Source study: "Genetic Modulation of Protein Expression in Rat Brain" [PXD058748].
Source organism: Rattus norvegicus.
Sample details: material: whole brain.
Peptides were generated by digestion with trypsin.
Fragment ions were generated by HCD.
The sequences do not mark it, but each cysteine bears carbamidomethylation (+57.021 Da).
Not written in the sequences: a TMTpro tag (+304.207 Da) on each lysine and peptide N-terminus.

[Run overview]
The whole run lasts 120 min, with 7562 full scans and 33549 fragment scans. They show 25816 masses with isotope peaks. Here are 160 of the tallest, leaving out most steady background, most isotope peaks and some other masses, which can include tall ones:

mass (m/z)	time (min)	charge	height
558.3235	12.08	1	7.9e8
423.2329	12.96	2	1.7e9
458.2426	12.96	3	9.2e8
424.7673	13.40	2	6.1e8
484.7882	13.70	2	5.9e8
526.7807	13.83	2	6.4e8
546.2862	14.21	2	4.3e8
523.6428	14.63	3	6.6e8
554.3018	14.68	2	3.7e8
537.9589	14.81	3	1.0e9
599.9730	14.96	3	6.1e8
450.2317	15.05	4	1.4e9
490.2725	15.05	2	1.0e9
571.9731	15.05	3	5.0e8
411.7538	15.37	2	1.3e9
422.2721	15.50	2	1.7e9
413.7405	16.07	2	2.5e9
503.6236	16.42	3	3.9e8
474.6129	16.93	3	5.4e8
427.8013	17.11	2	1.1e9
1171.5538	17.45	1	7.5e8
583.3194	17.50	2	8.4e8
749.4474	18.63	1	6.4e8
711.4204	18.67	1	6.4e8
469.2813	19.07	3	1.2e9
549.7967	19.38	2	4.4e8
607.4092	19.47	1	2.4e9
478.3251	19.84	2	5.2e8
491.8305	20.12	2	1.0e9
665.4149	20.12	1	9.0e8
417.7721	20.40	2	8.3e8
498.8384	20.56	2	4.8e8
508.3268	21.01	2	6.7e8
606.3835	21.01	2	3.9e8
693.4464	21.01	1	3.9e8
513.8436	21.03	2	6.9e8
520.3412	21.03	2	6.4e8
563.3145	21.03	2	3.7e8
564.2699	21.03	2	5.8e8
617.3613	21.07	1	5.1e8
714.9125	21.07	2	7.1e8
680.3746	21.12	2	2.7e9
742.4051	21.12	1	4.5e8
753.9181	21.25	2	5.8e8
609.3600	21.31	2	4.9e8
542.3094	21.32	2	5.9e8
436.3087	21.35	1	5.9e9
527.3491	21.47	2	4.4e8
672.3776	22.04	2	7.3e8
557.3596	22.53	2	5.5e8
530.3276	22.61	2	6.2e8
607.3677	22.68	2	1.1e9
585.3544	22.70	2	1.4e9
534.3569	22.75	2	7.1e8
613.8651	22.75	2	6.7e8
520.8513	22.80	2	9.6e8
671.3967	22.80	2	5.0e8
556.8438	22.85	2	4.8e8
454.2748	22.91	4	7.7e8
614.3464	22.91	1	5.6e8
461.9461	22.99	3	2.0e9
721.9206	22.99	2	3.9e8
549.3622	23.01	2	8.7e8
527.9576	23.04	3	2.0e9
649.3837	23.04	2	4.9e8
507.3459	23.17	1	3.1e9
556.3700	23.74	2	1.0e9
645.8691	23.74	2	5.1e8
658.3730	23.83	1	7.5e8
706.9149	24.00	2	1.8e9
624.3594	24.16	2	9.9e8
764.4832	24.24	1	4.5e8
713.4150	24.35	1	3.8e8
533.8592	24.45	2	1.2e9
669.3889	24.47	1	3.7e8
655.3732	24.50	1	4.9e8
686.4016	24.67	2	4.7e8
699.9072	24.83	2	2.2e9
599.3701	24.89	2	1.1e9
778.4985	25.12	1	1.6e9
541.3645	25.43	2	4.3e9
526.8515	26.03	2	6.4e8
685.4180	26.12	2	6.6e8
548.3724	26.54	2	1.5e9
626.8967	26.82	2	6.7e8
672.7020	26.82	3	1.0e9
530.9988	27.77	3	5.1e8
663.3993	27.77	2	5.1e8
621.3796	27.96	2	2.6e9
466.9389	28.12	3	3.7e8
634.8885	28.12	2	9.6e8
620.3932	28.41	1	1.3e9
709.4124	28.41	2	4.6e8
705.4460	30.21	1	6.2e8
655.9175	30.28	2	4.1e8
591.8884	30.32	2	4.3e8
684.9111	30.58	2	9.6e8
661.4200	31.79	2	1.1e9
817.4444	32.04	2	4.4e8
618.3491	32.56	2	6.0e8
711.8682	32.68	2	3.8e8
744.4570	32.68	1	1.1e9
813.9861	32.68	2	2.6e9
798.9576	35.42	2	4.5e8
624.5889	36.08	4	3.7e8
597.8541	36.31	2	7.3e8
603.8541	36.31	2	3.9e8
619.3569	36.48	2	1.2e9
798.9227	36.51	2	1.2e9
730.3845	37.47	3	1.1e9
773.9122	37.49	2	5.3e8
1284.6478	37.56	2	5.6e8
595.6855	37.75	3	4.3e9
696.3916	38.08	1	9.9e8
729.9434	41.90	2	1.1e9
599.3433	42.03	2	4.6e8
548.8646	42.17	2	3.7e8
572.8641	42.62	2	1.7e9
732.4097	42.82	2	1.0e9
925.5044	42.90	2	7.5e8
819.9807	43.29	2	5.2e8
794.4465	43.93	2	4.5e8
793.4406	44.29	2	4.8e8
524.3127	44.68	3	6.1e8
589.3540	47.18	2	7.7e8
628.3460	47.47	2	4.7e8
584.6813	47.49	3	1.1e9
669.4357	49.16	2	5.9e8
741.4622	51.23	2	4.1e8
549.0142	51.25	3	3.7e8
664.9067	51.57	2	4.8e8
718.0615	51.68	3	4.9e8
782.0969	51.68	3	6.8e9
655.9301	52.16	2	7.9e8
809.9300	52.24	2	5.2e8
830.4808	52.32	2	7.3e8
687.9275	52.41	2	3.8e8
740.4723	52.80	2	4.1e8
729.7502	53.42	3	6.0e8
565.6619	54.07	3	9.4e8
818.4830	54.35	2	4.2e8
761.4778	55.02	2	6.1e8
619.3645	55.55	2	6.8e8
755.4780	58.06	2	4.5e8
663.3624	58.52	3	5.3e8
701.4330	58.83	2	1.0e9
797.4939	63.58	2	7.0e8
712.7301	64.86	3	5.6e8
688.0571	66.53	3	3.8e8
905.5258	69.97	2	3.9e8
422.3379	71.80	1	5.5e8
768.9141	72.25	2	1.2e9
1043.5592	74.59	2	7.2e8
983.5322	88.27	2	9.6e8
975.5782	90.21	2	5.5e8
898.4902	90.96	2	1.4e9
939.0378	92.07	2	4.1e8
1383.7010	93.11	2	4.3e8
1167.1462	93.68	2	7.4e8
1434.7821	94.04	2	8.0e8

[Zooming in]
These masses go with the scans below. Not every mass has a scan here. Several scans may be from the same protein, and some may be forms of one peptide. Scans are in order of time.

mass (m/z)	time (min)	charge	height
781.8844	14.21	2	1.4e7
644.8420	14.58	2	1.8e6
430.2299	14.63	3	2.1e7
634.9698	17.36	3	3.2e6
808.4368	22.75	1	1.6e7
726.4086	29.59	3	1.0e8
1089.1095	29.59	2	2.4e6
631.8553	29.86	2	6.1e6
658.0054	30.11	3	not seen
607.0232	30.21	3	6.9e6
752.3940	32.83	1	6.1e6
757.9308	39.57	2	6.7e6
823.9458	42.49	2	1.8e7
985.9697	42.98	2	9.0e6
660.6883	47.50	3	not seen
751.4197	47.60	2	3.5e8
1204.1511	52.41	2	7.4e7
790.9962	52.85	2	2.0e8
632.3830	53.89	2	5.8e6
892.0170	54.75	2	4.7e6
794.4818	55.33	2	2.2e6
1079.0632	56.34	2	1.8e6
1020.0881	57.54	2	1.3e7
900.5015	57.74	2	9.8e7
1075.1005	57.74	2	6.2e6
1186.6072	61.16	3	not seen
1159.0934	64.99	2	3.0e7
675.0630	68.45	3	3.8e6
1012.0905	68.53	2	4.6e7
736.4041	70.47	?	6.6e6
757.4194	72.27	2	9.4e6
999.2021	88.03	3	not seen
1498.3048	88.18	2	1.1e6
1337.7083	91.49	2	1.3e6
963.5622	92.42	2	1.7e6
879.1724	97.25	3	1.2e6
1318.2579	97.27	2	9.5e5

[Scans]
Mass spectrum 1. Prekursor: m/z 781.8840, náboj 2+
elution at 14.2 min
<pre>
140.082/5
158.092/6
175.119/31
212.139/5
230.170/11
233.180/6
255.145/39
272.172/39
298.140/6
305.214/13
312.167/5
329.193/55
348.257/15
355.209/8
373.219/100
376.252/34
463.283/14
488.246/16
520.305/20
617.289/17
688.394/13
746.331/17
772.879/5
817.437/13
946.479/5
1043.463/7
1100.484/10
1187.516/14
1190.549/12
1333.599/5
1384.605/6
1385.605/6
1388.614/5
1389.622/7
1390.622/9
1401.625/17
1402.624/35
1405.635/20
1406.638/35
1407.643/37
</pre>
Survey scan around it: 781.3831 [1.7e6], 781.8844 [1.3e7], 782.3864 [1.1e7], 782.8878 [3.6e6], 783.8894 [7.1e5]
Shortlist:
- ASGPAEEEDTPR [confident, 99%]
Protein: Pleckstrin and Sec7 domain containing 2 (Psd2, A0ABK0L6K1)
Peak annotations: y1-NH3 (158.092); y1 (175.119); y2-NH3 (255.145); y2 (272.172); PAE internal (298.140); whole tag (305.214); a1 (348.257); y3-H2O (355.209); y3 (373.219); b1 (376.252); b2 (463.283); y4 (488.246); b3 (520.305); y5 (617.289); b5 (688.394); y6 (746.331); precursor-H2O²⁺ (772.879); b6 (817.437); b7 (946.479); y9 (1043.463); y10 (1100.484); y11 (1187.516); b9 (1190.549)

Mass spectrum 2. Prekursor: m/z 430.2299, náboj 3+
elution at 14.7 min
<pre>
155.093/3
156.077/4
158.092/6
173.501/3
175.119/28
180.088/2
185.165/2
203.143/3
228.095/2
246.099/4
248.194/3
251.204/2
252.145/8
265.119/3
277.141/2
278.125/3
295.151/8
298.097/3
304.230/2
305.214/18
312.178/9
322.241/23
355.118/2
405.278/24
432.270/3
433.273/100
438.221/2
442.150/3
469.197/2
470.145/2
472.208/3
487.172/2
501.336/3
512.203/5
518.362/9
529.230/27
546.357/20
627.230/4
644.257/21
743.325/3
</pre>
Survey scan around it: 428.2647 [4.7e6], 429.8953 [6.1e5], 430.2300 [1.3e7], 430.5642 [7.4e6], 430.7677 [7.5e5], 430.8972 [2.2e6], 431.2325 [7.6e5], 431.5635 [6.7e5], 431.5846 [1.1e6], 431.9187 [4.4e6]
Shortlist:
- QLVDGCHR [confident, 99%]
Protein: Alpha-1-syntrophin (Snta1, A0A8J8Y1B9)
Peak annotations: y1-NH3 (158.092); y1 (175.119); y3-NH3²⁺ (228.095); y4²⁺ (265.119); y2-NH3 (295.151); CH internal (298.097); whole tag (305.214); y2 (312.178); GCH internal (355.118); a1 (405.278); b1 (433.273); DGCH internal (470.145); y3 (472.208); y4-NH3 (512.203); a2 (518.362); y4 (529.230); b2 (546.357); y5-NH3 (627.230); y5 (644.257); y6 (743.325)

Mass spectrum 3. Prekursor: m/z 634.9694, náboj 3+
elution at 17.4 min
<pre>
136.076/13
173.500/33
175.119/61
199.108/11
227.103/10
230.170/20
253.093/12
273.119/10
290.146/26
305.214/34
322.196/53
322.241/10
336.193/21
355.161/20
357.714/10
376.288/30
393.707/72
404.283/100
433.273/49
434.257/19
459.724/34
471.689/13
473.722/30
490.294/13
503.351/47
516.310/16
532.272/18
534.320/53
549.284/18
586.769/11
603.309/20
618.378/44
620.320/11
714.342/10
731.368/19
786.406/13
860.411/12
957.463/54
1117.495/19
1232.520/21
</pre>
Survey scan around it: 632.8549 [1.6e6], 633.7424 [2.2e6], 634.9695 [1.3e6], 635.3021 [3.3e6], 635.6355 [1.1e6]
Shortlist:
- QTHDCPEQALEDR [confident, 99%]
Protein: Neuropilin and tolloid-like protein 2 (Neto2, C6K2K4)
Peak annotations: y1 (175.119); PE-CO internal (199.108); PE internal (227.103); HD internal (253.093); y2-NH3 (273.119); y2 (290.146); whole tag (305.214); b3²⁺ (336.193); PEQ internal (355.161); b4²⁺ (393.707); b1 (433.273); b5²⁺ (473.722); b2-H2O (516.310); y4 (532.272); b2 (534.320); b7²⁺ (586.769); y5 (603.309); y6-NH3 (714.342); y6 (731.368); b4 (786.406); y7 (860.411); y8 (957.463); y9 (1117.495); y10 (1232.520)

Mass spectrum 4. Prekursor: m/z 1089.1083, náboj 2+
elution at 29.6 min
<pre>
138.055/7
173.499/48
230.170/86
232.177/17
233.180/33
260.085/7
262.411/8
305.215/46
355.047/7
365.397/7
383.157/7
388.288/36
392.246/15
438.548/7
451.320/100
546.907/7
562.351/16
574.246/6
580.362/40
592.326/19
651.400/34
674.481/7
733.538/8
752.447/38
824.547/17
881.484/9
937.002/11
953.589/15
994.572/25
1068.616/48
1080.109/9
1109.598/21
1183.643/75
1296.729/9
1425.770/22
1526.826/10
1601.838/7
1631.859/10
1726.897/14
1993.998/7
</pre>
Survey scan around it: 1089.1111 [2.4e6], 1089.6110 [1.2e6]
Shortlist:
- SKEDDLETAEK [confident, 99%]
Protein: A-kinase anchor protein 12 (Akap12, Q5QD51)
Peak annotations: whole tag (305.215); b1 (392.246); y1 (451.320); y2-H2O (562.351); y2 (580.362); b5²⁺ (592.326); y3 (651.400); y4 (752.447); b2 (824.547); y5 (881.484); b3 (953.589); y6 (994.572); b4 (1068.616); precursor-H2O²⁺ (1080.109); y7 (1109.598); b5 (1183.643); b6 (1296.729); b7 (1425.770); b8 (1526.826); b10 (1726.897)

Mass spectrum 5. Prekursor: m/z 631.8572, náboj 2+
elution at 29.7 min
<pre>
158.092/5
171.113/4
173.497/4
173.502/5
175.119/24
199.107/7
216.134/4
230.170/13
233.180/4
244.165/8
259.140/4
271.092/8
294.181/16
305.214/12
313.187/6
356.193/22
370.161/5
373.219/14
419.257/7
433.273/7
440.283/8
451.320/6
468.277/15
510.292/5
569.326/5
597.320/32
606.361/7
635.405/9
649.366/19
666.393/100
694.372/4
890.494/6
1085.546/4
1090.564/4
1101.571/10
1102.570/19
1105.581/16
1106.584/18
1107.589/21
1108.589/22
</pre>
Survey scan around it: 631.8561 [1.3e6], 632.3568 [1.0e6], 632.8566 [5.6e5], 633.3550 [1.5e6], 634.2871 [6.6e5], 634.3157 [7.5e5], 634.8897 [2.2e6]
Shortlist:
- YEPPVPTR [confident, 98%]
Protein: 26S proteasome regulatory subunit 4 (Psmc1, P62193)
Peak annotations: y1-NH3 (158.092); PT-CO internal (171.113); y1 (175.119); PT internal (199.107); y2-NH3 (259.140); PPV internal (294.181); whole tag (305.214); y3-NH3 (356.193); y3 (373.219); a1 (440.283); b1 (468.277); a2 (569.326); b2 (597.320); y6-NH3 (649.366); y6 (666.393); b3 (694.372); b5 (890.494)

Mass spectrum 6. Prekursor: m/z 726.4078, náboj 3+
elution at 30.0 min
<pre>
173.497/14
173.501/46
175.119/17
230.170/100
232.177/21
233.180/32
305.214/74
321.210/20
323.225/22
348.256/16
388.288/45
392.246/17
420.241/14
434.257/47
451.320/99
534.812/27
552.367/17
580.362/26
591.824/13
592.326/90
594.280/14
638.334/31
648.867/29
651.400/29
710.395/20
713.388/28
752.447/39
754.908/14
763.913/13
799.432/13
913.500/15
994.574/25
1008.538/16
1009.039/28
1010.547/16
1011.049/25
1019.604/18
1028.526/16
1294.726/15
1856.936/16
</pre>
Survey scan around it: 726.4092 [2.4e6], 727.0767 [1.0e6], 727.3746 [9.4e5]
The same neutral mass as scan 4, in a different charge state and at about the same time. The peaks in common include scan 4's b1, b5²⁺, y1, y2, y3, y4 and y6.
Shortlist:
- SKEDDLETAEK [confident, 99%]
Protein: A-kinase anchor protein 12 (Akap12, Q5QD51)
Peak annotations: whole tag (305.214); b1 (392.246); y1 (451.320); b4²⁺ (534.812); y2 (580.362); b5²⁺ (592.326); b6²⁺ (648.867); y3 (651.400); b7²⁺ (713.388); y4 (752.447); b8-H2O²⁺ (754.908); b8²⁺ (763.913); b9²⁺ (799.432); y6 (994.574)

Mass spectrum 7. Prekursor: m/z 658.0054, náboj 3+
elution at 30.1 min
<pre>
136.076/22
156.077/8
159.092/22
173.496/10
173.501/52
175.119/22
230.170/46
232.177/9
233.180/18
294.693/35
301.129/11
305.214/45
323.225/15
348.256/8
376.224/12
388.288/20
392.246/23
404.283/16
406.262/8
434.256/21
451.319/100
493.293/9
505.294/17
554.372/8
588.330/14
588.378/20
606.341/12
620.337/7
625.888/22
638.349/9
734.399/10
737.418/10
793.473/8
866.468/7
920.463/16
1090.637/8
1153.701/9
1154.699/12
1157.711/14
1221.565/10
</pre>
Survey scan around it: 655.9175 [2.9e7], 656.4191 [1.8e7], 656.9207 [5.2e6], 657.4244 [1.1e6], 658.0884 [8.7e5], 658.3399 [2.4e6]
Shortlist:
- EATQEGWDYHK [confident, 99%]
Protein: A-kinase anchor protein SPHKAP (Sphkap, P0C6C0)
Peak annotations: imm(Y) (136.076); imm(W) (159.092); y2²⁺ (294.693); YH internal (301.129); whole tag (305.214); y3²⁺ (376.224); a1 (406.262); b1 (434.256); y1 (451.319); b2 (505.294); b3-H2O (588.330); y2 (588.378); b3 (606.341); b4 (734.399); y4 (866.468); b6 (920.463); b8 (1221.565)

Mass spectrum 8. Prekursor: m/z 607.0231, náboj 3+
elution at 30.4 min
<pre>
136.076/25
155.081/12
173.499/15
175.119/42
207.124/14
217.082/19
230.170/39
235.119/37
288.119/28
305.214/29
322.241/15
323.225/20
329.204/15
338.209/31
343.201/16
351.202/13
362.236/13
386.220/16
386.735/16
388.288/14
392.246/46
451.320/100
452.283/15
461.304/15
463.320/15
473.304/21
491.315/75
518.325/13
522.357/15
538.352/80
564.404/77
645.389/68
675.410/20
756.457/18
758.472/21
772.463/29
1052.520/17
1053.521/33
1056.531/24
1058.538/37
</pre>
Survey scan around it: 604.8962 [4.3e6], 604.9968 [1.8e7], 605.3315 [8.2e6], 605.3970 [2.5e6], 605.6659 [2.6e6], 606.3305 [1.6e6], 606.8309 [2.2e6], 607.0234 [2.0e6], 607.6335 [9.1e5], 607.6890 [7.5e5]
Shortlist:
- SVPGITSTPHSK [confident, 99%]
Protein: Paralemmin A kinase anchor protein (Pakap, A0A8I6ADB4)
Peak annotations: PG internal (155.081); PH-CO internal (207.124); PH internal (235.119); whole tag (305.214); y3-H2O²⁺ (329.204); y3²⁺ (338.209); y4²⁺ (386.735); b1 (392.246); y1 (451.320); a2 (463.320); b2-H2O (473.304); b2 (491.315); y2 (538.352); b4 (645.389); y3 (675.410); b5 (758.472); y4 (772.463)

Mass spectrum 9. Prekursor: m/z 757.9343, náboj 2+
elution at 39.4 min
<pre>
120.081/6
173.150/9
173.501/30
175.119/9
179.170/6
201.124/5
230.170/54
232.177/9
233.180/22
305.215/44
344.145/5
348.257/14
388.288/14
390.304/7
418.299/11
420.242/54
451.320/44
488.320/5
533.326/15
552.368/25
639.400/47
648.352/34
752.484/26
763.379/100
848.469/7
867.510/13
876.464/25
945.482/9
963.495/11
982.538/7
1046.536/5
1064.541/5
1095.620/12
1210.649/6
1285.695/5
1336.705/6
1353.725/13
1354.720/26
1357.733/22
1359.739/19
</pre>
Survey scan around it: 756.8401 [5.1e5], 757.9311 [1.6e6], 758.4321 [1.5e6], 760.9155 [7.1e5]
Shortlist:
- DLDDISTK [confident, 99%]
Protein: Fibroblast growth factor (Acidic) intracellular binding protein, isoform CRA_d (Fibp, A6HZ60)
Peak annotations: IS internal (201.124); whole tag (305.215); LDD internal (344.145); b1 (420.242); y1 (451.320); b2 (533.326); y2 (552.368); y3 (639.400); b3 (648.352); y4 (752.484); b4 (763.379); a5 (848.469); y5 (867.510); b5 (876.464); b6-H2O (945.482); b6 (963.495); y6 (982.538); b7-H2O (1046.536); b7 (1064.541); y7 (1095.620)

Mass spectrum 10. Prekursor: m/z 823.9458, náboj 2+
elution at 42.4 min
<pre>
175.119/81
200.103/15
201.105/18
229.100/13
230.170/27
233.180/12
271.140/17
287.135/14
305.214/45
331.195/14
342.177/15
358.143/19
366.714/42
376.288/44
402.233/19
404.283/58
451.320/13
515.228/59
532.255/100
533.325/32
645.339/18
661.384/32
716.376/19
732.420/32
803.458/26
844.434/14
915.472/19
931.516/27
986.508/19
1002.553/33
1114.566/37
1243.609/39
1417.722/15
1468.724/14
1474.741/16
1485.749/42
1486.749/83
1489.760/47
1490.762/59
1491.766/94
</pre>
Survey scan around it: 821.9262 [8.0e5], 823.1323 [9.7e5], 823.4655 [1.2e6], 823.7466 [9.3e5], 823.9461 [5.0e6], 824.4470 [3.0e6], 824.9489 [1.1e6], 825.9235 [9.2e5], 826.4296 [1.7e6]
Shortlist:
- VEQAAQAIPMER [confident, 99%]
Protein: Amyloid beta precursor like protein 1 (Aplp1, A6J9X4)
Peak annotations: y1 (175.119); QA internal (200.103); PM-CO internal (201.105); PM internal (229.100); QAA internal (271.140); y2-NH3 (287.135); whole tag (305.214); AAQA internal (342.177); PME internal (358.143); a1 (376.288); b1 (404.283); y4-NH3 (515.228); y4 (532.255); b2 (533.325); y5 (645.339); b3 (661.384); y6 (716.376); b4 (732.420); b5 (803.458); y7 (844.434); y8 (915.472); b6 (931.516); y9 (986.508); b7 (1002.553); y10 (1114.566); y11 (1243.609)

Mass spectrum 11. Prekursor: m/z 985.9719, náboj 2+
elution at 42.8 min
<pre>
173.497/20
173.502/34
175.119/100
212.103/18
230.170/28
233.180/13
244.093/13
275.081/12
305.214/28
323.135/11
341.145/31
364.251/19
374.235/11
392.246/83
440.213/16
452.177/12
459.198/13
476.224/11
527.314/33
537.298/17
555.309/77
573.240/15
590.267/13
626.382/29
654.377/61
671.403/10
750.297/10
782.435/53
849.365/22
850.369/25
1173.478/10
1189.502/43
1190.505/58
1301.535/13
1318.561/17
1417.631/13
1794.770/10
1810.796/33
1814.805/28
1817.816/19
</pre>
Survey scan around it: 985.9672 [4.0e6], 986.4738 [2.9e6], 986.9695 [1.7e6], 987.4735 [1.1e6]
Shortlist:
- SYVQPNEVCNWDR [confident, 99%]
Protein: Myeloid-associated differentiation marker (Myadm, Q6VBQ5)
Peak annotations: y1 (175.119); PN internal (212.103); NE internal (244.093); CN internal (275.081); whole tag (305.214); PNE-H2O internal (323.135); PNE internal (341.145); a1 (364.251); b1 (392.246); PNEV internal (440.213); y3-NH3 (459.198); y3 (476.224); a2 (527.314); b2-H2O (537.298); b2 (555.309); y4-NH3 (573.240); y4 (590.267); a3 (626.382); b3 (654.377); y5 (750.297); b4 (782.435); y6 (849.365); y9 (1189.502); y9 13C (1190.505)

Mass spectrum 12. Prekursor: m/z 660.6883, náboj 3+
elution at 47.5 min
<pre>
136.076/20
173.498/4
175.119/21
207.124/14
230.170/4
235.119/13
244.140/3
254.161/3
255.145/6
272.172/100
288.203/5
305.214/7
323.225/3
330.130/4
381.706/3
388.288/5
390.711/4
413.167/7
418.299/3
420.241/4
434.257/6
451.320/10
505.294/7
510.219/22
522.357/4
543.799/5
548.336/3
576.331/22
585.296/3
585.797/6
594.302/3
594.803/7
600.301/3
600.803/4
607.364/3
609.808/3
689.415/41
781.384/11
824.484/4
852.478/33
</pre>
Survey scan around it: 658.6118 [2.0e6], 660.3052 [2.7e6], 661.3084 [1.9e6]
Shortlist:
- EAALYPHLPPEADPR [confident, 99%]
Protein: Sequestosome-1 (Sqstm1, O08623)
Peak annotations: imm(Y) (136.076); y1 (175.119); PH-CO internal (207.124); PH internal (235.119); y2-H2O (254.161); y2-NH3 (255.145); y2 (272.172); whole tag (305.214); PEAD internal (413.167); b1 (434.257); b2 (505.294); PPEAD internal (510.219); b7²⁺ (543.799); a3 (548.336); b3 (576.331); b4 (689.415); y7 (781.384); a5 (824.484); b5 (852.478)

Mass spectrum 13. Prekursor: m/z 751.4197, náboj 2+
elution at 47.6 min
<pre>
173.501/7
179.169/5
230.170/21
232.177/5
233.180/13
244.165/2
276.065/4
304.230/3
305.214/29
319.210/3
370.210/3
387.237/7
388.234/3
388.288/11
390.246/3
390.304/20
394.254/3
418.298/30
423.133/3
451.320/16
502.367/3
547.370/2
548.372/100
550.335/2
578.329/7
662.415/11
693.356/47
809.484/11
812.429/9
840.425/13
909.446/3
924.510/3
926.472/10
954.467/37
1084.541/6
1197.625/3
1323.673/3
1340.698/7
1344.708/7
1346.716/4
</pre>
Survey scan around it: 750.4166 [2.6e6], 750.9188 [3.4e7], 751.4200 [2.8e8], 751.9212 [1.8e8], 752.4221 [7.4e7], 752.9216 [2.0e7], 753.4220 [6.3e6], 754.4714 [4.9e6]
Shortlist:
- LCDFNPK [confident, 99%]
Protein: Clathrin light chain B (Cltb, P08082) (or a close relative)
Peak annotations: CD internal (276.065); whole tag (305.214); a1 (390.304); b1 (418.298); CDF internal (423.133); y1 (451.320); y2 (548.372); a2 (550.335); b2 (578.329); y3 (662.415); b3 (693.356); y4 (809.484); a4 (812.429); b4 (840.425); y5 (924.510); a5 (926.472); b5 (954.467); y6 (1084.541)

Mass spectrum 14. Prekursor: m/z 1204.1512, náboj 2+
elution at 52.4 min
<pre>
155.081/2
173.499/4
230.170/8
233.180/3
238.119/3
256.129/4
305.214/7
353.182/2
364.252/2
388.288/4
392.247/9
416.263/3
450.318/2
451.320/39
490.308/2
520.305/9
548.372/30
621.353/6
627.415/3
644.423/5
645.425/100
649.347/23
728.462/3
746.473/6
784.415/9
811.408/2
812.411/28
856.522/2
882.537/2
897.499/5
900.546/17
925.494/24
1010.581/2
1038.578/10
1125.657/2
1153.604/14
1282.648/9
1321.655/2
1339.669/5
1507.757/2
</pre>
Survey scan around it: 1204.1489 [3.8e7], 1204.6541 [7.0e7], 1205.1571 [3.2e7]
Shortlist:
- SQEYLLDEGPAPGTPPK [confident, 99%]
Protein: Caskin-1 (Caskin1, Q8VHK2)
Peak annotations: GP internal (155.081); PGT-H2O internal (238.119); PGT internal (256.129); whole tag (305.214); PGTP internal (353.182); a1 (364.252); b1 (392.247); y1 (451.320); b2 (520.305); y2 (548.372); a3 (621.353); y3-H2O (627.415); y3 (645.425); b3 (649.347); y4-H2O (728.462); y4 (746.473); a4 (784.415); b4 (812.411); y6-H2O (882.537); a5 (897.499); y6 (900.546); b5 (925.494); a6 (1010.581); b6 (1038.578); y9 (1125.657); b7 (1153.604); b8 (1282.648); b9-H2O (1321.655); b9 (1339.669); b11 (1507.757)

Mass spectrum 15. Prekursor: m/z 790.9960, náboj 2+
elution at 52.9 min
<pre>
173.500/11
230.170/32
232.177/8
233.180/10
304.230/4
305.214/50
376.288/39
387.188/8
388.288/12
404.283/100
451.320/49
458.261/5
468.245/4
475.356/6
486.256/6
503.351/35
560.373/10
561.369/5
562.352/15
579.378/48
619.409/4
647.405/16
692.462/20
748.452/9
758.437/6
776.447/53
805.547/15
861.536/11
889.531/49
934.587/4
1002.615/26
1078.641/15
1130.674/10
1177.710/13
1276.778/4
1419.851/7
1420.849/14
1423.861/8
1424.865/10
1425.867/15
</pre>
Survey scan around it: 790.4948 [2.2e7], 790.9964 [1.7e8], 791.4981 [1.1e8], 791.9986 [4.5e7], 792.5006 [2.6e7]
Shortlist:
- VVGSELIQK [confident, 99%]
Protein: 26S proteasome regulatory subunit 4 (Psmc1, P62193)
Peak annotations: whole tag (305.214); a1 (376.288); GSEL internal (387.188); b1 (404.283); y1 (451.320); a2 (475.356); b2 (503.351); b3 (560.373); y2-H2O (561.369); y2-NH3 (562.352); y2 (579.378); a4 (619.409); b4 (647.405); y3 (692.462); a5 (748.452); b5-H2O (758.437); b5 (776.447); y4 (805.547); a6 (861.536); b6 (889.531); y5 (934.587); b7 (1002.615); y7 (1078.641); b8 (1130.674); y8 (1177.710)

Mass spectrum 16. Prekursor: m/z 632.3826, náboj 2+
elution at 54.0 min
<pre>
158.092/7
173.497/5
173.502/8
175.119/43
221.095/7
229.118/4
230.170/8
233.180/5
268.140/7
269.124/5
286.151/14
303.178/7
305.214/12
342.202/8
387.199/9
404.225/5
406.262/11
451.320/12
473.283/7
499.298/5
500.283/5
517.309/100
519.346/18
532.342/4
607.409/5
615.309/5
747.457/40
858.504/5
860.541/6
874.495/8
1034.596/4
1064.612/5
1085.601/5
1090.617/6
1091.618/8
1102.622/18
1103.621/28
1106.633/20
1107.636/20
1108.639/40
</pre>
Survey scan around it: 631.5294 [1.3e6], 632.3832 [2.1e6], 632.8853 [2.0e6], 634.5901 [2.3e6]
Shortlist:
- TLLDLTQR [confident, 99%]
Protein: Adhesion G protein-coupled receptor B3 (Adgrb3, D4A831)
Peak annotations: y1-NH3 (158.092); y1 (175.119); LD internal (229.118); y2-NH3 (286.151); y2 (303.178); whole tag (305.214); LLD internal (342.202); y3-NH3 (387.199); y3 (404.225); b1 (406.262); y4-H2O (499.298); y4-NH3 (500.283); y4 (517.309); b2 (519.346); y5-NH3 (615.309); b4 (747.457); y7 (858.504); b5 (860.541)

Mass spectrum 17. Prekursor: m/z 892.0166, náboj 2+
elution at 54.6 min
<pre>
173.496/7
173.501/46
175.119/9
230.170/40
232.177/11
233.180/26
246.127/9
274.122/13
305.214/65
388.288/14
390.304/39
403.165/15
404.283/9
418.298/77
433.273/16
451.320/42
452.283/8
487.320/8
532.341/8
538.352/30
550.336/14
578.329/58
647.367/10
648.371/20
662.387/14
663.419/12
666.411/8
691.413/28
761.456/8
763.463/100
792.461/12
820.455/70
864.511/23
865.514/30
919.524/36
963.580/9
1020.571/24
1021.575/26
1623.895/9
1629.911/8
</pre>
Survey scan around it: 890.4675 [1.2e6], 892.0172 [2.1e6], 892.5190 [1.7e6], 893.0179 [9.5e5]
Shortlist:
- LCIEVTPQSK [confident, 99%]
Protein: ATP-binding cassette sub-family E member 1 (Abce1, A6IYH8)
Peak annotations: CI-CO internal (246.127); CI internal (274.122); whole tag (305.214); a1 (390.304); CIE internal (403.165); b1 (418.298); y1 (451.320); y2 (538.352); a2 (550.336); b2 (578.329); a3 (663.419); y3 (666.411); b3 (691.413); y4 (763.463); a4 (792.461); b4 (820.455); y5 (864.511); b5 (919.524); y6 (963.580); b6 (1020.571); b6 13C (1021.575)

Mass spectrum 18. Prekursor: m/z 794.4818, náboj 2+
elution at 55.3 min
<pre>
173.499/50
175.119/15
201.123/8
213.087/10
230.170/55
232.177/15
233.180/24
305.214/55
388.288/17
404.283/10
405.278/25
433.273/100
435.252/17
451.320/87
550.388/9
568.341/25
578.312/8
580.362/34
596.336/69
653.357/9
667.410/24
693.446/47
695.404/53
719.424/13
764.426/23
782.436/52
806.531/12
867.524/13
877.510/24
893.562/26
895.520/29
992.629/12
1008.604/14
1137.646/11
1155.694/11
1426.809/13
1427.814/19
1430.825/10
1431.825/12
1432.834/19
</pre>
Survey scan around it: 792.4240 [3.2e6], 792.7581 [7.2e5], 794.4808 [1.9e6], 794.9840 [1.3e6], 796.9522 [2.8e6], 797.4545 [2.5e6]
Shortlist:
- QYVSIIEK [confident, 99%]
Protein: Lanosterol 14-alpha demethylase (Cyp51a1, Q64654)
Peak annotations: SI internal (201.123); whole tag (305.214); a1 (405.278); b1 (433.273); y1 (451.320); a2 (568.341); y2 (580.362); b2 (596.336); a3 (667.410); y3 (693.446); b3 (695.404); b4-H2O (764.426); b4 (782.436); y4 (806.531); a5 (867.524); b5-H2O (877.510); y5 (893.562); b5 (895.520); y6 (992.629); b6 (1008.604); b7 (1137.646); y7 (1155.694)

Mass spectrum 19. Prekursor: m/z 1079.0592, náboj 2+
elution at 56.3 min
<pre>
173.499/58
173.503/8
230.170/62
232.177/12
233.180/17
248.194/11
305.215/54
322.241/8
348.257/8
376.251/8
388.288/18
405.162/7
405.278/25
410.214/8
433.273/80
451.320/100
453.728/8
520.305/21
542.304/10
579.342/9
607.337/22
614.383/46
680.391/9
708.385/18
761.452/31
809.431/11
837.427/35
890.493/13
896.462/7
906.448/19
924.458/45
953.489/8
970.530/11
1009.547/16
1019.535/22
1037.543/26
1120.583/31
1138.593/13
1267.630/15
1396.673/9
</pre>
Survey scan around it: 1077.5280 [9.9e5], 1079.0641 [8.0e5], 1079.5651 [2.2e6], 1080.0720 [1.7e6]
Shortlist:
- QSSTESITEEFYK [confident, 99%]
Protein: A-kinase anchor protein SPHKAP (Sphkap, P0C6C0)
Peak annotations: whole tag (305.215); SSTE internal (405.162); a1 (405.278); b1 (433.273); y1 (451.320); b2 (520.305); a3 (579.342); b3 (607.337); y2 (614.383); a4 (680.391); b4 (708.385); y3 (761.452); a5 (809.431); b5 (837.427); y4 (890.493); a6 (896.462); b6-H2O (906.448); b6 (924.458); a7 (1009.547); y5 (1019.535); b7 (1037.543); y6 (1120.583); b8 (1138.593); b9 (1267.630); b10 (1396.673)

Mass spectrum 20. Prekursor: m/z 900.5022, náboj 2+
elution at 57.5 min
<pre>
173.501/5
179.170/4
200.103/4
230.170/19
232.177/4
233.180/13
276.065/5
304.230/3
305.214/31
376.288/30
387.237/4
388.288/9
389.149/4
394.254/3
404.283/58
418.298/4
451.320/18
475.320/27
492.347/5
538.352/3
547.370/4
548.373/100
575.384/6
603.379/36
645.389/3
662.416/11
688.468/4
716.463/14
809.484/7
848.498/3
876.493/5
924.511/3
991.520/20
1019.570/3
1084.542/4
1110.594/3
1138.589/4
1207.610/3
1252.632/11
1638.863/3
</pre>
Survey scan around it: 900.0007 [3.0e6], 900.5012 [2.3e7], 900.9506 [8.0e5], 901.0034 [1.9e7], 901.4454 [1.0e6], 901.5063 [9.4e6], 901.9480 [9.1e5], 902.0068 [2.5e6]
Against scan 13, the neutral mass is about 298.16 Da heavier. Shared peaks include that scan's y1, y2, y3, y4, y5 and y6. Moved by the same mass: scan 13's b1 to 716.463 (b4 here), b2 to 876.493 (b5 here), b3 to 991.520 (b6 here), b4 to 1138.589 (b7 here), b5 to 1252.632 (b8 here).
Shortlist:
- VAQLCDFNPK [confident, 99%]
Protein: Clathrin light chain B (Cltb, P08082)
Peak annotations: AQ internal (200.103); CD internal (276.065); whole tag (305.214); a1 (376.288); LCD internal (389.149); b1 (404.283); y1 (451.320); b2 (475.320); y2 (548.373); a3 (575.384); b3 (603.379); y3-NH3 (645.389); y3 (662.416); a4 (688.468); b4 (716.463); y4 (809.484); a5 (848.498); b5 (876.493); y5 (924.511); b6 (991.520); y6 (1084.542); a7 (1110.594); b7 (1138.589); b8 (1252.632)

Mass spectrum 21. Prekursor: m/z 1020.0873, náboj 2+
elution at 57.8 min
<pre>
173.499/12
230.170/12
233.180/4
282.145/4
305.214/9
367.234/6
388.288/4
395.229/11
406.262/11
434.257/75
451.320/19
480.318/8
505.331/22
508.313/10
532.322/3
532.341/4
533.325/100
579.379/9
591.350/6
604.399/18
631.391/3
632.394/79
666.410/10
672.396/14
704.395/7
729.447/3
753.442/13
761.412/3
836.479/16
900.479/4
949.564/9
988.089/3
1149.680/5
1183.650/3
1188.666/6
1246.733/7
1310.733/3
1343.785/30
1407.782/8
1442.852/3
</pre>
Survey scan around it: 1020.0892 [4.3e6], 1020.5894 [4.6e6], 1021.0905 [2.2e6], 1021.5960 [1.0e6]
Shortlist:
- EVVPPSIIM(+15.99)SSQK [confident, 99%]
Protein: NADH dehydrogenase [ubiquinone] 1 alpha subcomplex subunit 7 (Ndufa7, F7FE81)
Peak annotations: PPS internal (282.145); whole tag (305.214); PPSI internal (395.229); a1 (406.262); b1 (434.257); y1 (451.320); a2 (505.331); PPSII internal (508.313); b2 (533.325); y2 (579.379); a3 (604.399); b3 (632.394); y3 (666.410); y10-CH4SO²⁺ (672.396); y10²⁺ (704.395); b4 (729.447); y4 (753.442); y5-CH4SO (836.479); y5 (900.479); y6-CH4SO (949.564); precursor-CH4SO²⁺ (988.089); y8-CH4SO (1149.680); y9-CH4SO (1246.733); y9 (1310.733); y10-CH4SO (1343.785); y10 (1407.782); y11-CH4SO (1442.852)

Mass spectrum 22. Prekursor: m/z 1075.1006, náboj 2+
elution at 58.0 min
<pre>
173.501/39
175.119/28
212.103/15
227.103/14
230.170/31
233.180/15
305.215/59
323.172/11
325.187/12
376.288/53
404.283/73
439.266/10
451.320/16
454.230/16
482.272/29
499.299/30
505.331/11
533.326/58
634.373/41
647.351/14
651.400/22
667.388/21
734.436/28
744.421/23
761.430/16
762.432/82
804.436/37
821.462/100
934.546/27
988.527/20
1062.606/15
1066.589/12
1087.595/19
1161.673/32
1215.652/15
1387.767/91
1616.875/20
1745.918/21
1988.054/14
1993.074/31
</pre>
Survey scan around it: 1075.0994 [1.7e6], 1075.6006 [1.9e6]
Shortlist:
- VETQPEVQLPGPAPNIR [confident, 99%]
Protein: Neogenin (Neo1, P97603)
Peak annotations: y1 (175.119); PN internal (212.103); PE internal (227.103); whole tag (305.215); PGPA internal (323.172); PNI internal (325.187); a1 (376.288); b1 (404.283); QPEV internal (454.230); y4-NH3 (482.272); y4 (499.299); a2 (505.331); b2 (533.326); b3 (634.373); y6 (667.388); a4 (734.436); b4-H2O (744.421); b4 (762.432); y8-NH3 (804.436); y8 (821.462); y9 (934.546); b6 (988.527); y10 (1062.606); precursor-NH3²⁺ (1066.589); b7 (1087.595); y11 (1161.673); b8 (1215.652); y13 (1387.767); y15 (1616.875); y16 (1745.918)

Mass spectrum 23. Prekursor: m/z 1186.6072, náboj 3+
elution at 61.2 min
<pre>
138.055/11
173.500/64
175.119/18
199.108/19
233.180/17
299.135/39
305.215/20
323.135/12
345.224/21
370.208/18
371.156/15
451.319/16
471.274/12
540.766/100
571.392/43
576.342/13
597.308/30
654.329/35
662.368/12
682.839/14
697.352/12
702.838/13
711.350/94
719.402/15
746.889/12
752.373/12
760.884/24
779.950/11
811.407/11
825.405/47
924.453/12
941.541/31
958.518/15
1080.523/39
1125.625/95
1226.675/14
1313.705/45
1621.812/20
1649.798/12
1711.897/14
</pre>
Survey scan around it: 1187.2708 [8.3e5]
Shortlist:
- RDTSSNDINGGVEPTPSNVSTPSPSADLLGLR [confident, 99%]
Protein: AP-2 complex subunit alpha (Ap2a1, A0A8I6A4J2)
Peak annotations: y1 (175.119); PT internal (199.108); PSN internal (299.135); whole tag (305.215); y3 (345.224); PSAD internal (371.156); y9²⁺ (471.274); b7²⁺ (540.766); y5 (571.392); b2 (576.342); b8²⁺ (597.308); b9²⁺ (654.329); b10²⁺ (682.839); b11-NH3²⁺ (702.838); b11²⁺ (711.350); b12-NH3²⁺ (752.373); b12²⁺ (760.884); b13²⁺ (825.405); b15²⁺ (924.453); y9 (941.541); b7 (1080.523); y11 (1125.625); y12 (1226.675); y13 (1313.705); a13 (1621.812); b13 (1649.798)

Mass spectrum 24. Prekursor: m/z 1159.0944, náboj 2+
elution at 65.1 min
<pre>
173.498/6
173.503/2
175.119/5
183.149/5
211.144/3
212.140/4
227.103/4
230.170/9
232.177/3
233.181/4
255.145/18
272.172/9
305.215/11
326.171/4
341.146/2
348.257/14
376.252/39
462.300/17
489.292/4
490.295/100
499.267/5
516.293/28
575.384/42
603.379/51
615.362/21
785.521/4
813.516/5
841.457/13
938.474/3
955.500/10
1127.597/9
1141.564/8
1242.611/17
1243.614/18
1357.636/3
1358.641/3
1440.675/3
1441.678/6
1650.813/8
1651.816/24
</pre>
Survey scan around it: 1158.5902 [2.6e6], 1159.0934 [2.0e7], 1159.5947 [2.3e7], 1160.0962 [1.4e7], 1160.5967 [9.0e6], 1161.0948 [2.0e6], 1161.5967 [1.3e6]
Shortlist:
- ANIPIM(+15.99)DTGENPEVPFPR [confident, 99%]
Protein: V-type proton ATPase 116 kDa subunit a 1 (Atp6v0a1, P25286)
Peak annotations: y1 (175.119); IP-CO internal (183.149); IP internal (211.144); PE internal (227.103); y2-NH3 (255.145); y2 (272.172); whole tag (305.215); PEV internal (326.171); ENP internal (341.146); a1 (348.257); b1 (376.252); a2 (462.300); b2 (490.295); y4-NH3 (499.267); y4 (516.293); a3 (575.384); b3 (603.379); y5 (615.362); a5 (785.521); b5 (813.516); y7 (841.457); y8-NH3 (938.474); y8 (955.500); y10 (1141.564); y11 (1242.611); y11 13C (1243.614); y12 (1357.636); y12 13C (1358.641); y13-CH4SO (1440.675); y15-CH4SO (1650.813)

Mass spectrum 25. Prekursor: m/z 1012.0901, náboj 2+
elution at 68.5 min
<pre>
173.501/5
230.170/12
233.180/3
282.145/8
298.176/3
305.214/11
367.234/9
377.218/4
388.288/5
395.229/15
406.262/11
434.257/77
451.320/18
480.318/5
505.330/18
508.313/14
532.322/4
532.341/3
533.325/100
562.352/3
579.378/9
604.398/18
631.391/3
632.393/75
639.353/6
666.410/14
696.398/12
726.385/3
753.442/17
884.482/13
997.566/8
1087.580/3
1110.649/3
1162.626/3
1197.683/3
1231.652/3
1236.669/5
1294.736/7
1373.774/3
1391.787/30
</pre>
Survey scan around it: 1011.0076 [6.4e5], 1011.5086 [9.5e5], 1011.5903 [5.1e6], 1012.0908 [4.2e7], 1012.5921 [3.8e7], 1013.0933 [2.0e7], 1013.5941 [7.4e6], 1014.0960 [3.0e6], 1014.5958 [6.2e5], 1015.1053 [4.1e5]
Relative to scan 21, this peptide measures about 15.99 Da lighter. Shared peaks include that scan's b1, b2, b3, y1, y2, y3 and y4. Moved by the same mass, divided by the ion's charge: scan 21's y5 to 884.482, y9 to 1294.736, y10 to 1391.787, y10²⁺ to 696.398.
Shortlist:
- EVVPPSIIMSSQK [confident, 99%]
Protein: NADH dehydrogenase [ubiquinone] 1 alpha subcomplex subunit 7 (Ndufa7, F7FE81)
Peak annotations: PPS internal (282.145); PSI internal (298.176); whole tag (305.214); PPSI internal (395.229); a1 (406.262); b1 (434.257); y1 (451.320); a2 (505.330); PPSII internal (508.313); b2 (533.325); y2-NH3 (562.352); y2 (579.378); a3 (604.398); b3 (632.393); y9-NH3²⁺ (639.353); y3 (666.410); y10²⁺ (696.398); y4 (753.442); y5 (884.482); y6 (997.566); y7 (1110.649); y8 (1197.683); y9 (1294.736); y10-H2O (1373.774); y10 (1391.787)

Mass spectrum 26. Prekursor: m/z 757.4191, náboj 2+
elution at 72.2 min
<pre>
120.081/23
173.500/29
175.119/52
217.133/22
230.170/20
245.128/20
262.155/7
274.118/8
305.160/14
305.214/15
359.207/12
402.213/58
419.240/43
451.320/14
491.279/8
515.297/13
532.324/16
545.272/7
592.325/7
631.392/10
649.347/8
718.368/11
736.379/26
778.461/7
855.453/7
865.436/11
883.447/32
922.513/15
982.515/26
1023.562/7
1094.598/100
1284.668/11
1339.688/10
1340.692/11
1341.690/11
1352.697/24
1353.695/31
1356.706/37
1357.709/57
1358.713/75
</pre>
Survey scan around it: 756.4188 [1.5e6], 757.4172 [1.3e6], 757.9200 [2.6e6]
Shortlist:
- DATGSFVLPFR [confident, 99%]
Protein: Guanine nucleotide exchange factor C9orf72 homolog (C9orf72, Q66HC3)
Peak annotations: imm(F) (120.081); y1 (175.119); PF-CO internal (217.133); PF internal (245.128); y2-NH3 (305.160); whole tag (305.214); y3-NH3 (402.213); y3 (419.240); b2 (491.279); y4-NH3 (515.297); y4 (532.324); b3 (592.325); y5 (631.392); b4 (649.347); b5-H2O (718.368); b5 (736.379); y6 (778.461); a6 (855.453); b6-H2O (865.436); b6 (883.447); y8 (922.513); b7 (982.515); y9 (1023.562); y10 (1094.598)

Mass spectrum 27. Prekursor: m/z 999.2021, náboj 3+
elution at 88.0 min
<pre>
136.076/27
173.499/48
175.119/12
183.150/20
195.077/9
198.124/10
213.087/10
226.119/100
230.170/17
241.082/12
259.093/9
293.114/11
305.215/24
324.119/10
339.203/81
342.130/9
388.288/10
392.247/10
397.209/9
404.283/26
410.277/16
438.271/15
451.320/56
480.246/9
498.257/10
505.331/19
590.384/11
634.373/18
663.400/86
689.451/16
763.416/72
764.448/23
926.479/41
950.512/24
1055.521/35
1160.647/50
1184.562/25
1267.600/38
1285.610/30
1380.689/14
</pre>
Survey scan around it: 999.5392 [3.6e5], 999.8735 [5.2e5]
Shortlist:
- VTEEYEETIPQLVPIGETPDK [confident, 99%]
Protein: Ribosomal L1 domain-containing protein 1 (Rsl1d1, Q7TQ86)
Peak annotations: imm(Y) (136.076); PQ-CO internal (198.124); PD internal (213.087); PQ internal (226.119); EE-H2O internal (241.082); EE internal (259.093); EY internal (293.114); whole tag (305.215); IPQ internal (339.203); PIGE internal (397.209); b1 (404.283); PQLV internal (438.271); y1 (451.320); PIGET internal (498.257); b2 (505.331); b3 (634.373); y3 (663.400); b4 (763.416); y4 (764.448); b5 (926.479); y6 (950.512); b6 (1055.521); y8 (1160.647); b7 (1184.562); b8-H2O (1267.600); b8 (1285.610); b9-H2O (1380.689)

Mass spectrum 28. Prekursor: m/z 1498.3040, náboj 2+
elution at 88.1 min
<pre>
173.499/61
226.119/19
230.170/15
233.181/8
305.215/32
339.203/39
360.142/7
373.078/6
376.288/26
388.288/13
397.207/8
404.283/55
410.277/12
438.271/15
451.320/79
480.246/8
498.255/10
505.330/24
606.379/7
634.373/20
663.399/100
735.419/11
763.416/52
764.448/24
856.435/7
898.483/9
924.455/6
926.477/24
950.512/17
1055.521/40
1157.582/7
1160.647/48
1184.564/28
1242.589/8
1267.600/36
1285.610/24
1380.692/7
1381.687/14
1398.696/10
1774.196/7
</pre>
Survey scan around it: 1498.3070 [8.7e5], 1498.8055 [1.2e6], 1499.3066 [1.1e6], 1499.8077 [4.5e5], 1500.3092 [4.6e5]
Same neutral mass as scan 27, in a different charge state and at about the same time. Recurring here: that scan's b6, b7, b8, y1, y3, y4, y6 and y8.
Shortlist:
- VTEEYEETIPQLVPIGETPDK [confident, 99%]
Protein: Ribosomal L1 domain-containing protein 1 (Rsl1d1, Q7TQ86)
Peak annotations: PQ internal (226.119); whole tag (305.215); IPQ internal (339.203); TEE internal (360.142); a1 (376.288); PIGE internal (397.207); b1 (404.283); PQLV internal (438.271); y1 (451.320); PIGET internal (498.255); b2 (505.330); a3 (606.379); b3 (634.373); y3 (663.399); a4 (735.419); b4 (763.416); y4 (764.448); a5 (898.483); b5 (926.477); y6 (950.512); b6 (1055.521); y8 (1160.647); b7 (1184.564); b8-H2O (1267.600); b8 (1285.610); b9-H2O (1380.692); b9 (1398.696)

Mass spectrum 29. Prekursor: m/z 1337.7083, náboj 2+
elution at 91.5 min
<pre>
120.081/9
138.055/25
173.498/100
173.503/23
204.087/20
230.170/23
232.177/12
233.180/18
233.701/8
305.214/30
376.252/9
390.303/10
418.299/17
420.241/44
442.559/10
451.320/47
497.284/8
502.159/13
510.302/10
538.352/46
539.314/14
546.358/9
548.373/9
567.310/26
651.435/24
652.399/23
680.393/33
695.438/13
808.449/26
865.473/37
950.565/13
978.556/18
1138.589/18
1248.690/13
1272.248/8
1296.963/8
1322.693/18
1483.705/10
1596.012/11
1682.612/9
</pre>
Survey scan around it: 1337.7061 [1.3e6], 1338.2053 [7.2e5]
Shortlist:
- DFLQGICLTPDCEGIISK [confident, 99%]
Protein: E3 ubiquitin-protein ligase TTC3 (Ttc3, D3ZSP7)
Peak annotations: imm(F) (120.081); whole tag (305.214); b1 (420.241); y1 (451.320); PDCE internal (502.159); y2 (538.352); a2 (539.314); b2 (567.310); y3 (651.435); a3 (652.399); b3 (680.393); b4 (808.449); b5 (865.473); a6 (950.565); b6 (978.556); b7 (1138.589); y9 (1322.693)

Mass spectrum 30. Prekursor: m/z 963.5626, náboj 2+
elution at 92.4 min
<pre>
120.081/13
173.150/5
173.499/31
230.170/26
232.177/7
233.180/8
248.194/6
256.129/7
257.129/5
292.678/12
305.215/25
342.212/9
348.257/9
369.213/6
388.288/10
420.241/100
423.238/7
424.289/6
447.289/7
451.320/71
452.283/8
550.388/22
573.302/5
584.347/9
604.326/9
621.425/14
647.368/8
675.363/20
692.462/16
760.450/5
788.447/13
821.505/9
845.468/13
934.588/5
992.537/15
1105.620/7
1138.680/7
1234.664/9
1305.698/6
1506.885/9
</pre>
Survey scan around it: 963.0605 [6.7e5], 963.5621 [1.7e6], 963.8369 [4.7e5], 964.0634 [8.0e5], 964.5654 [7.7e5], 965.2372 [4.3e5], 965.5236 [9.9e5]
Shortlist:
- DPSALGFLEAAVK [confident, 99%]
Protein: Synaptotagmin-6 (Syt6, Q62746)
Peak annotations: imm(F) (120.081); PSA internal (256.129); whole tag (305.215); PSAL internal (369.213); b1 (420.241); y1 (451.320); y2 (550.388); PSALGF internal (573.302); b3 (604.326); y3 (621.425); a4 (647.368); b4 (675.363); y4 (692.462); a5 (760.450); b5 (788.447); y5 (821.505); b6 (845.468); y6 (934.588); b7 (992.537); b8 (1105.620); y8 (1138.680); b9 (1234.664); b10 (1305.698); y12 (1506.885)

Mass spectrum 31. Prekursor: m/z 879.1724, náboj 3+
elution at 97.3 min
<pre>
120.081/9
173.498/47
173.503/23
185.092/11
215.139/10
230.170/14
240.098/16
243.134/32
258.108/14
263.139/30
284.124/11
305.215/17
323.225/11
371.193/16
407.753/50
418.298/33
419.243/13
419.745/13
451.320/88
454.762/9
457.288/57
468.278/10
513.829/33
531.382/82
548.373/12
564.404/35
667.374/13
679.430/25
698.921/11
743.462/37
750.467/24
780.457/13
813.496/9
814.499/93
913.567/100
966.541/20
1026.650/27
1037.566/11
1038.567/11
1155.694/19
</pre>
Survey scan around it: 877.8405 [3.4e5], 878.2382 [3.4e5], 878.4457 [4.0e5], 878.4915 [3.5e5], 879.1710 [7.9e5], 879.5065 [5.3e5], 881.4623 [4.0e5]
Shortlist:
- LLPDAVLEQLTTASEADIK [confident, 99%]
Protein: Nucleolar protein 7 (Nol7, D3ZAQ6)
Peak annotations: LT internal (215.139); EQ-H2O internal (240.098); LE internal (243.134); EQ internal (258.108); PDA internal (284.124); whole tag (305.215); LEQ internal (371.193); b1 (418.298); y1 (451.320); b2 (531.382); y2 (564.404); y3 (679.430); b4 (743.462); y4 (750.467); b5 (814.499); b6 (913.567); y6 (966.541); b7 (1026.650); b8 (1155.694)

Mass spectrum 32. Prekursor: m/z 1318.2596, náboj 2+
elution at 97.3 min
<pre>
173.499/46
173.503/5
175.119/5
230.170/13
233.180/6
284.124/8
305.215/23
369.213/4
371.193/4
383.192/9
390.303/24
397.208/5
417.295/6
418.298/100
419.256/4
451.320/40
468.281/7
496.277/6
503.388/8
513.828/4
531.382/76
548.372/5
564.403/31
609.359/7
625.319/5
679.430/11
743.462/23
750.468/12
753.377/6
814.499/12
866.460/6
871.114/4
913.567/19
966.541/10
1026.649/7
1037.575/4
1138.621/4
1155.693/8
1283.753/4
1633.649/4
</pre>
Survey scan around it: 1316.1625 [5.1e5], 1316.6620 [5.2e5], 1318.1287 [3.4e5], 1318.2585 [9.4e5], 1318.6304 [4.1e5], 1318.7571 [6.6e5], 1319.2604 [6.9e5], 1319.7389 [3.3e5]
Same neutral mass as scan 31, in a different charge state and at about the same time. Shared peaks include scan 31's b6, b7, b8, y1, y2, y3, y4 and y6.
Shortlist:
- LLPDAVLEQLTTASEADIK [confident, 99%]
Protein: Nucleolar protein 7 (Nol7, D3ZAQ6)
Peak annotations: PDA internal (284.124); whole tag (305.215); LEQ internal (371.193); PDAV internal (383.192); a1 (390.303); LPDA internal (397.208); b1 (418.298); y1 (451.320); PDAVL internal (496.277); a2 (503.388); b2 (531.382); y2 (564.403); PDAVLE internal (625.319); y3 (679.430); b4 (743.462); y4 (750.468); b5 (814.499); b6 (913.567); y6 (966.541); b7 (1026.649); y7 (1037.575); y8 (1138.621); b8 (1155.693); b9 (1283.753)

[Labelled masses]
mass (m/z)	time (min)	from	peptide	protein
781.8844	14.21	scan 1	ASGPAEEEDTPR	Psd2
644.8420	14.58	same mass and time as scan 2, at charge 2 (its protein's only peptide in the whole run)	QLVDGCHR	Snta1 (rests on one peptide)
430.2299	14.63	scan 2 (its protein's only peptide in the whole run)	QLVDGCHR	Snta1 (rests on one peptide)
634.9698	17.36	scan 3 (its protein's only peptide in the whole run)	QTHDCPEQALEDR	Neto2 (rests on one peptide)
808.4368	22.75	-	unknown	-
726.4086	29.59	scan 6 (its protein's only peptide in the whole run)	SKEDDLETAEK	Akap12 (rests on one peptide)
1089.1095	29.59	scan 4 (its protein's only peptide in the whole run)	SKEDDLETAEK	Akap12 (rests on one peptide)
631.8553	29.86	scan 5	YEPPVPTR	Psmc1
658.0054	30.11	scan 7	EATQEGWDYHK	Sphkap
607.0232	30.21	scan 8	SVPGITSTPHSK	Pakap
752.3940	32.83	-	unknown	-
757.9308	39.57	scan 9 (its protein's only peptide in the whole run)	DLDDISTK	Fibp (rests on one peptide)
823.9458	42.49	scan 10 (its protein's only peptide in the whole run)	VEQAAQAIPMER	Aplp1 (rests on one peptide)
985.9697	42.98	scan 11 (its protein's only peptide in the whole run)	SYVQPNEVCNWDR	Myadm (rests on one peptide)
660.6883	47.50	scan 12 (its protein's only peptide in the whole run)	EAALYPHLPPEADPR	Sqstm1 (rests on one peptide)
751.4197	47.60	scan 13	LCDFNPK	Cltb (or a close relative)
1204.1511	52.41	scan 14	SQEYLLDEGPAPGTPPK	Caskin1
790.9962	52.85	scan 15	VVGSELIQK	Psmc1
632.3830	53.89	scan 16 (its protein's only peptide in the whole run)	TLLDLTQR	Adgrb3 (rests on one peptide)
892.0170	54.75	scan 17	LCIEVTPQSK	Abce1
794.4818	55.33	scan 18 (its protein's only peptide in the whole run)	QYVSIIEK	Cyp51a1 (rests on one peptide)
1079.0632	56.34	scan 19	QSSTESITEEFYK	Sphkap
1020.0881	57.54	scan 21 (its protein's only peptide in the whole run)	EVVPPSIIM(+15.99)SSQK	Ndufa7 (rests on one peptide)
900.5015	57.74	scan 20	VAQLCDFNPK	Cltb
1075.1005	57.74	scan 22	VETQPEVQLPGPAPNIR	Neo1
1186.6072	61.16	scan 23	RDTSSNDINGGVEPTPSNVSTPSPSADLLGLR	Ap2a1
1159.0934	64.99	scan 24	ANIPIM(+15.99)DTGENPEVPFPR	Atp6v0a1
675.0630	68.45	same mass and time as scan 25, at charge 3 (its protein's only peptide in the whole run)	EVVPPSIIMSSQK	Ndufa7 (rests on one peptide)
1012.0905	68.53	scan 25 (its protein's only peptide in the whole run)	EVVPPSIIMSSQK	Ndufa7 (rests on one peptide)
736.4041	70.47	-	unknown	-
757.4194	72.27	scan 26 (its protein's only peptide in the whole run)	DATGSFVLPFR	C9orf72 (rests on one peptide)
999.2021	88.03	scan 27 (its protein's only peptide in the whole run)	VTEEYEETIPQLVPIGETPDK	Rsl1d1 (rests on one peptide)
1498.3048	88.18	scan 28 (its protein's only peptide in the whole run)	VTEEYEETIPQLVPIGETPDK	Rsl1d1 (rests on one peptide)
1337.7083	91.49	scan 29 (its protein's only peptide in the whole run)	DFLQGICLTPDCEGIISK	Ttc3 (rests on one peptide)
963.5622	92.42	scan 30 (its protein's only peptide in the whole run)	DPSALGFLEAAVK	Syt6 (rests on one peptide)
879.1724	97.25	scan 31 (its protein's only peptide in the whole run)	LLPDAVLEQLTTASEADIK	Nol7 (rests on one peptide)
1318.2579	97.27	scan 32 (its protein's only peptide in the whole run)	LLPDAVLEQLTTASEADIK	Nol7 (rests on one peptide)

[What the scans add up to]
- Scans 5 and 15: 2 peptides of 26S proteasome regulatory subunit 4 (Psmc1, P62193). These scans cover residues 25-32 and 250-258 of its 440 residues.
- Scans 7 and 19: 2 peptides of A-kinase anchor protein SPHKAP (Sphkap, P0C6C0). These scans cover residues 249-259 and 1165-1177 of its 1683 residues.
- Scans 13 and 20: 2 peptides of Clathrin light chain B (Cltb, P08082). These scans cover residues 195-204 of its 229 residues. 1 of the peptides could also come from a close relative.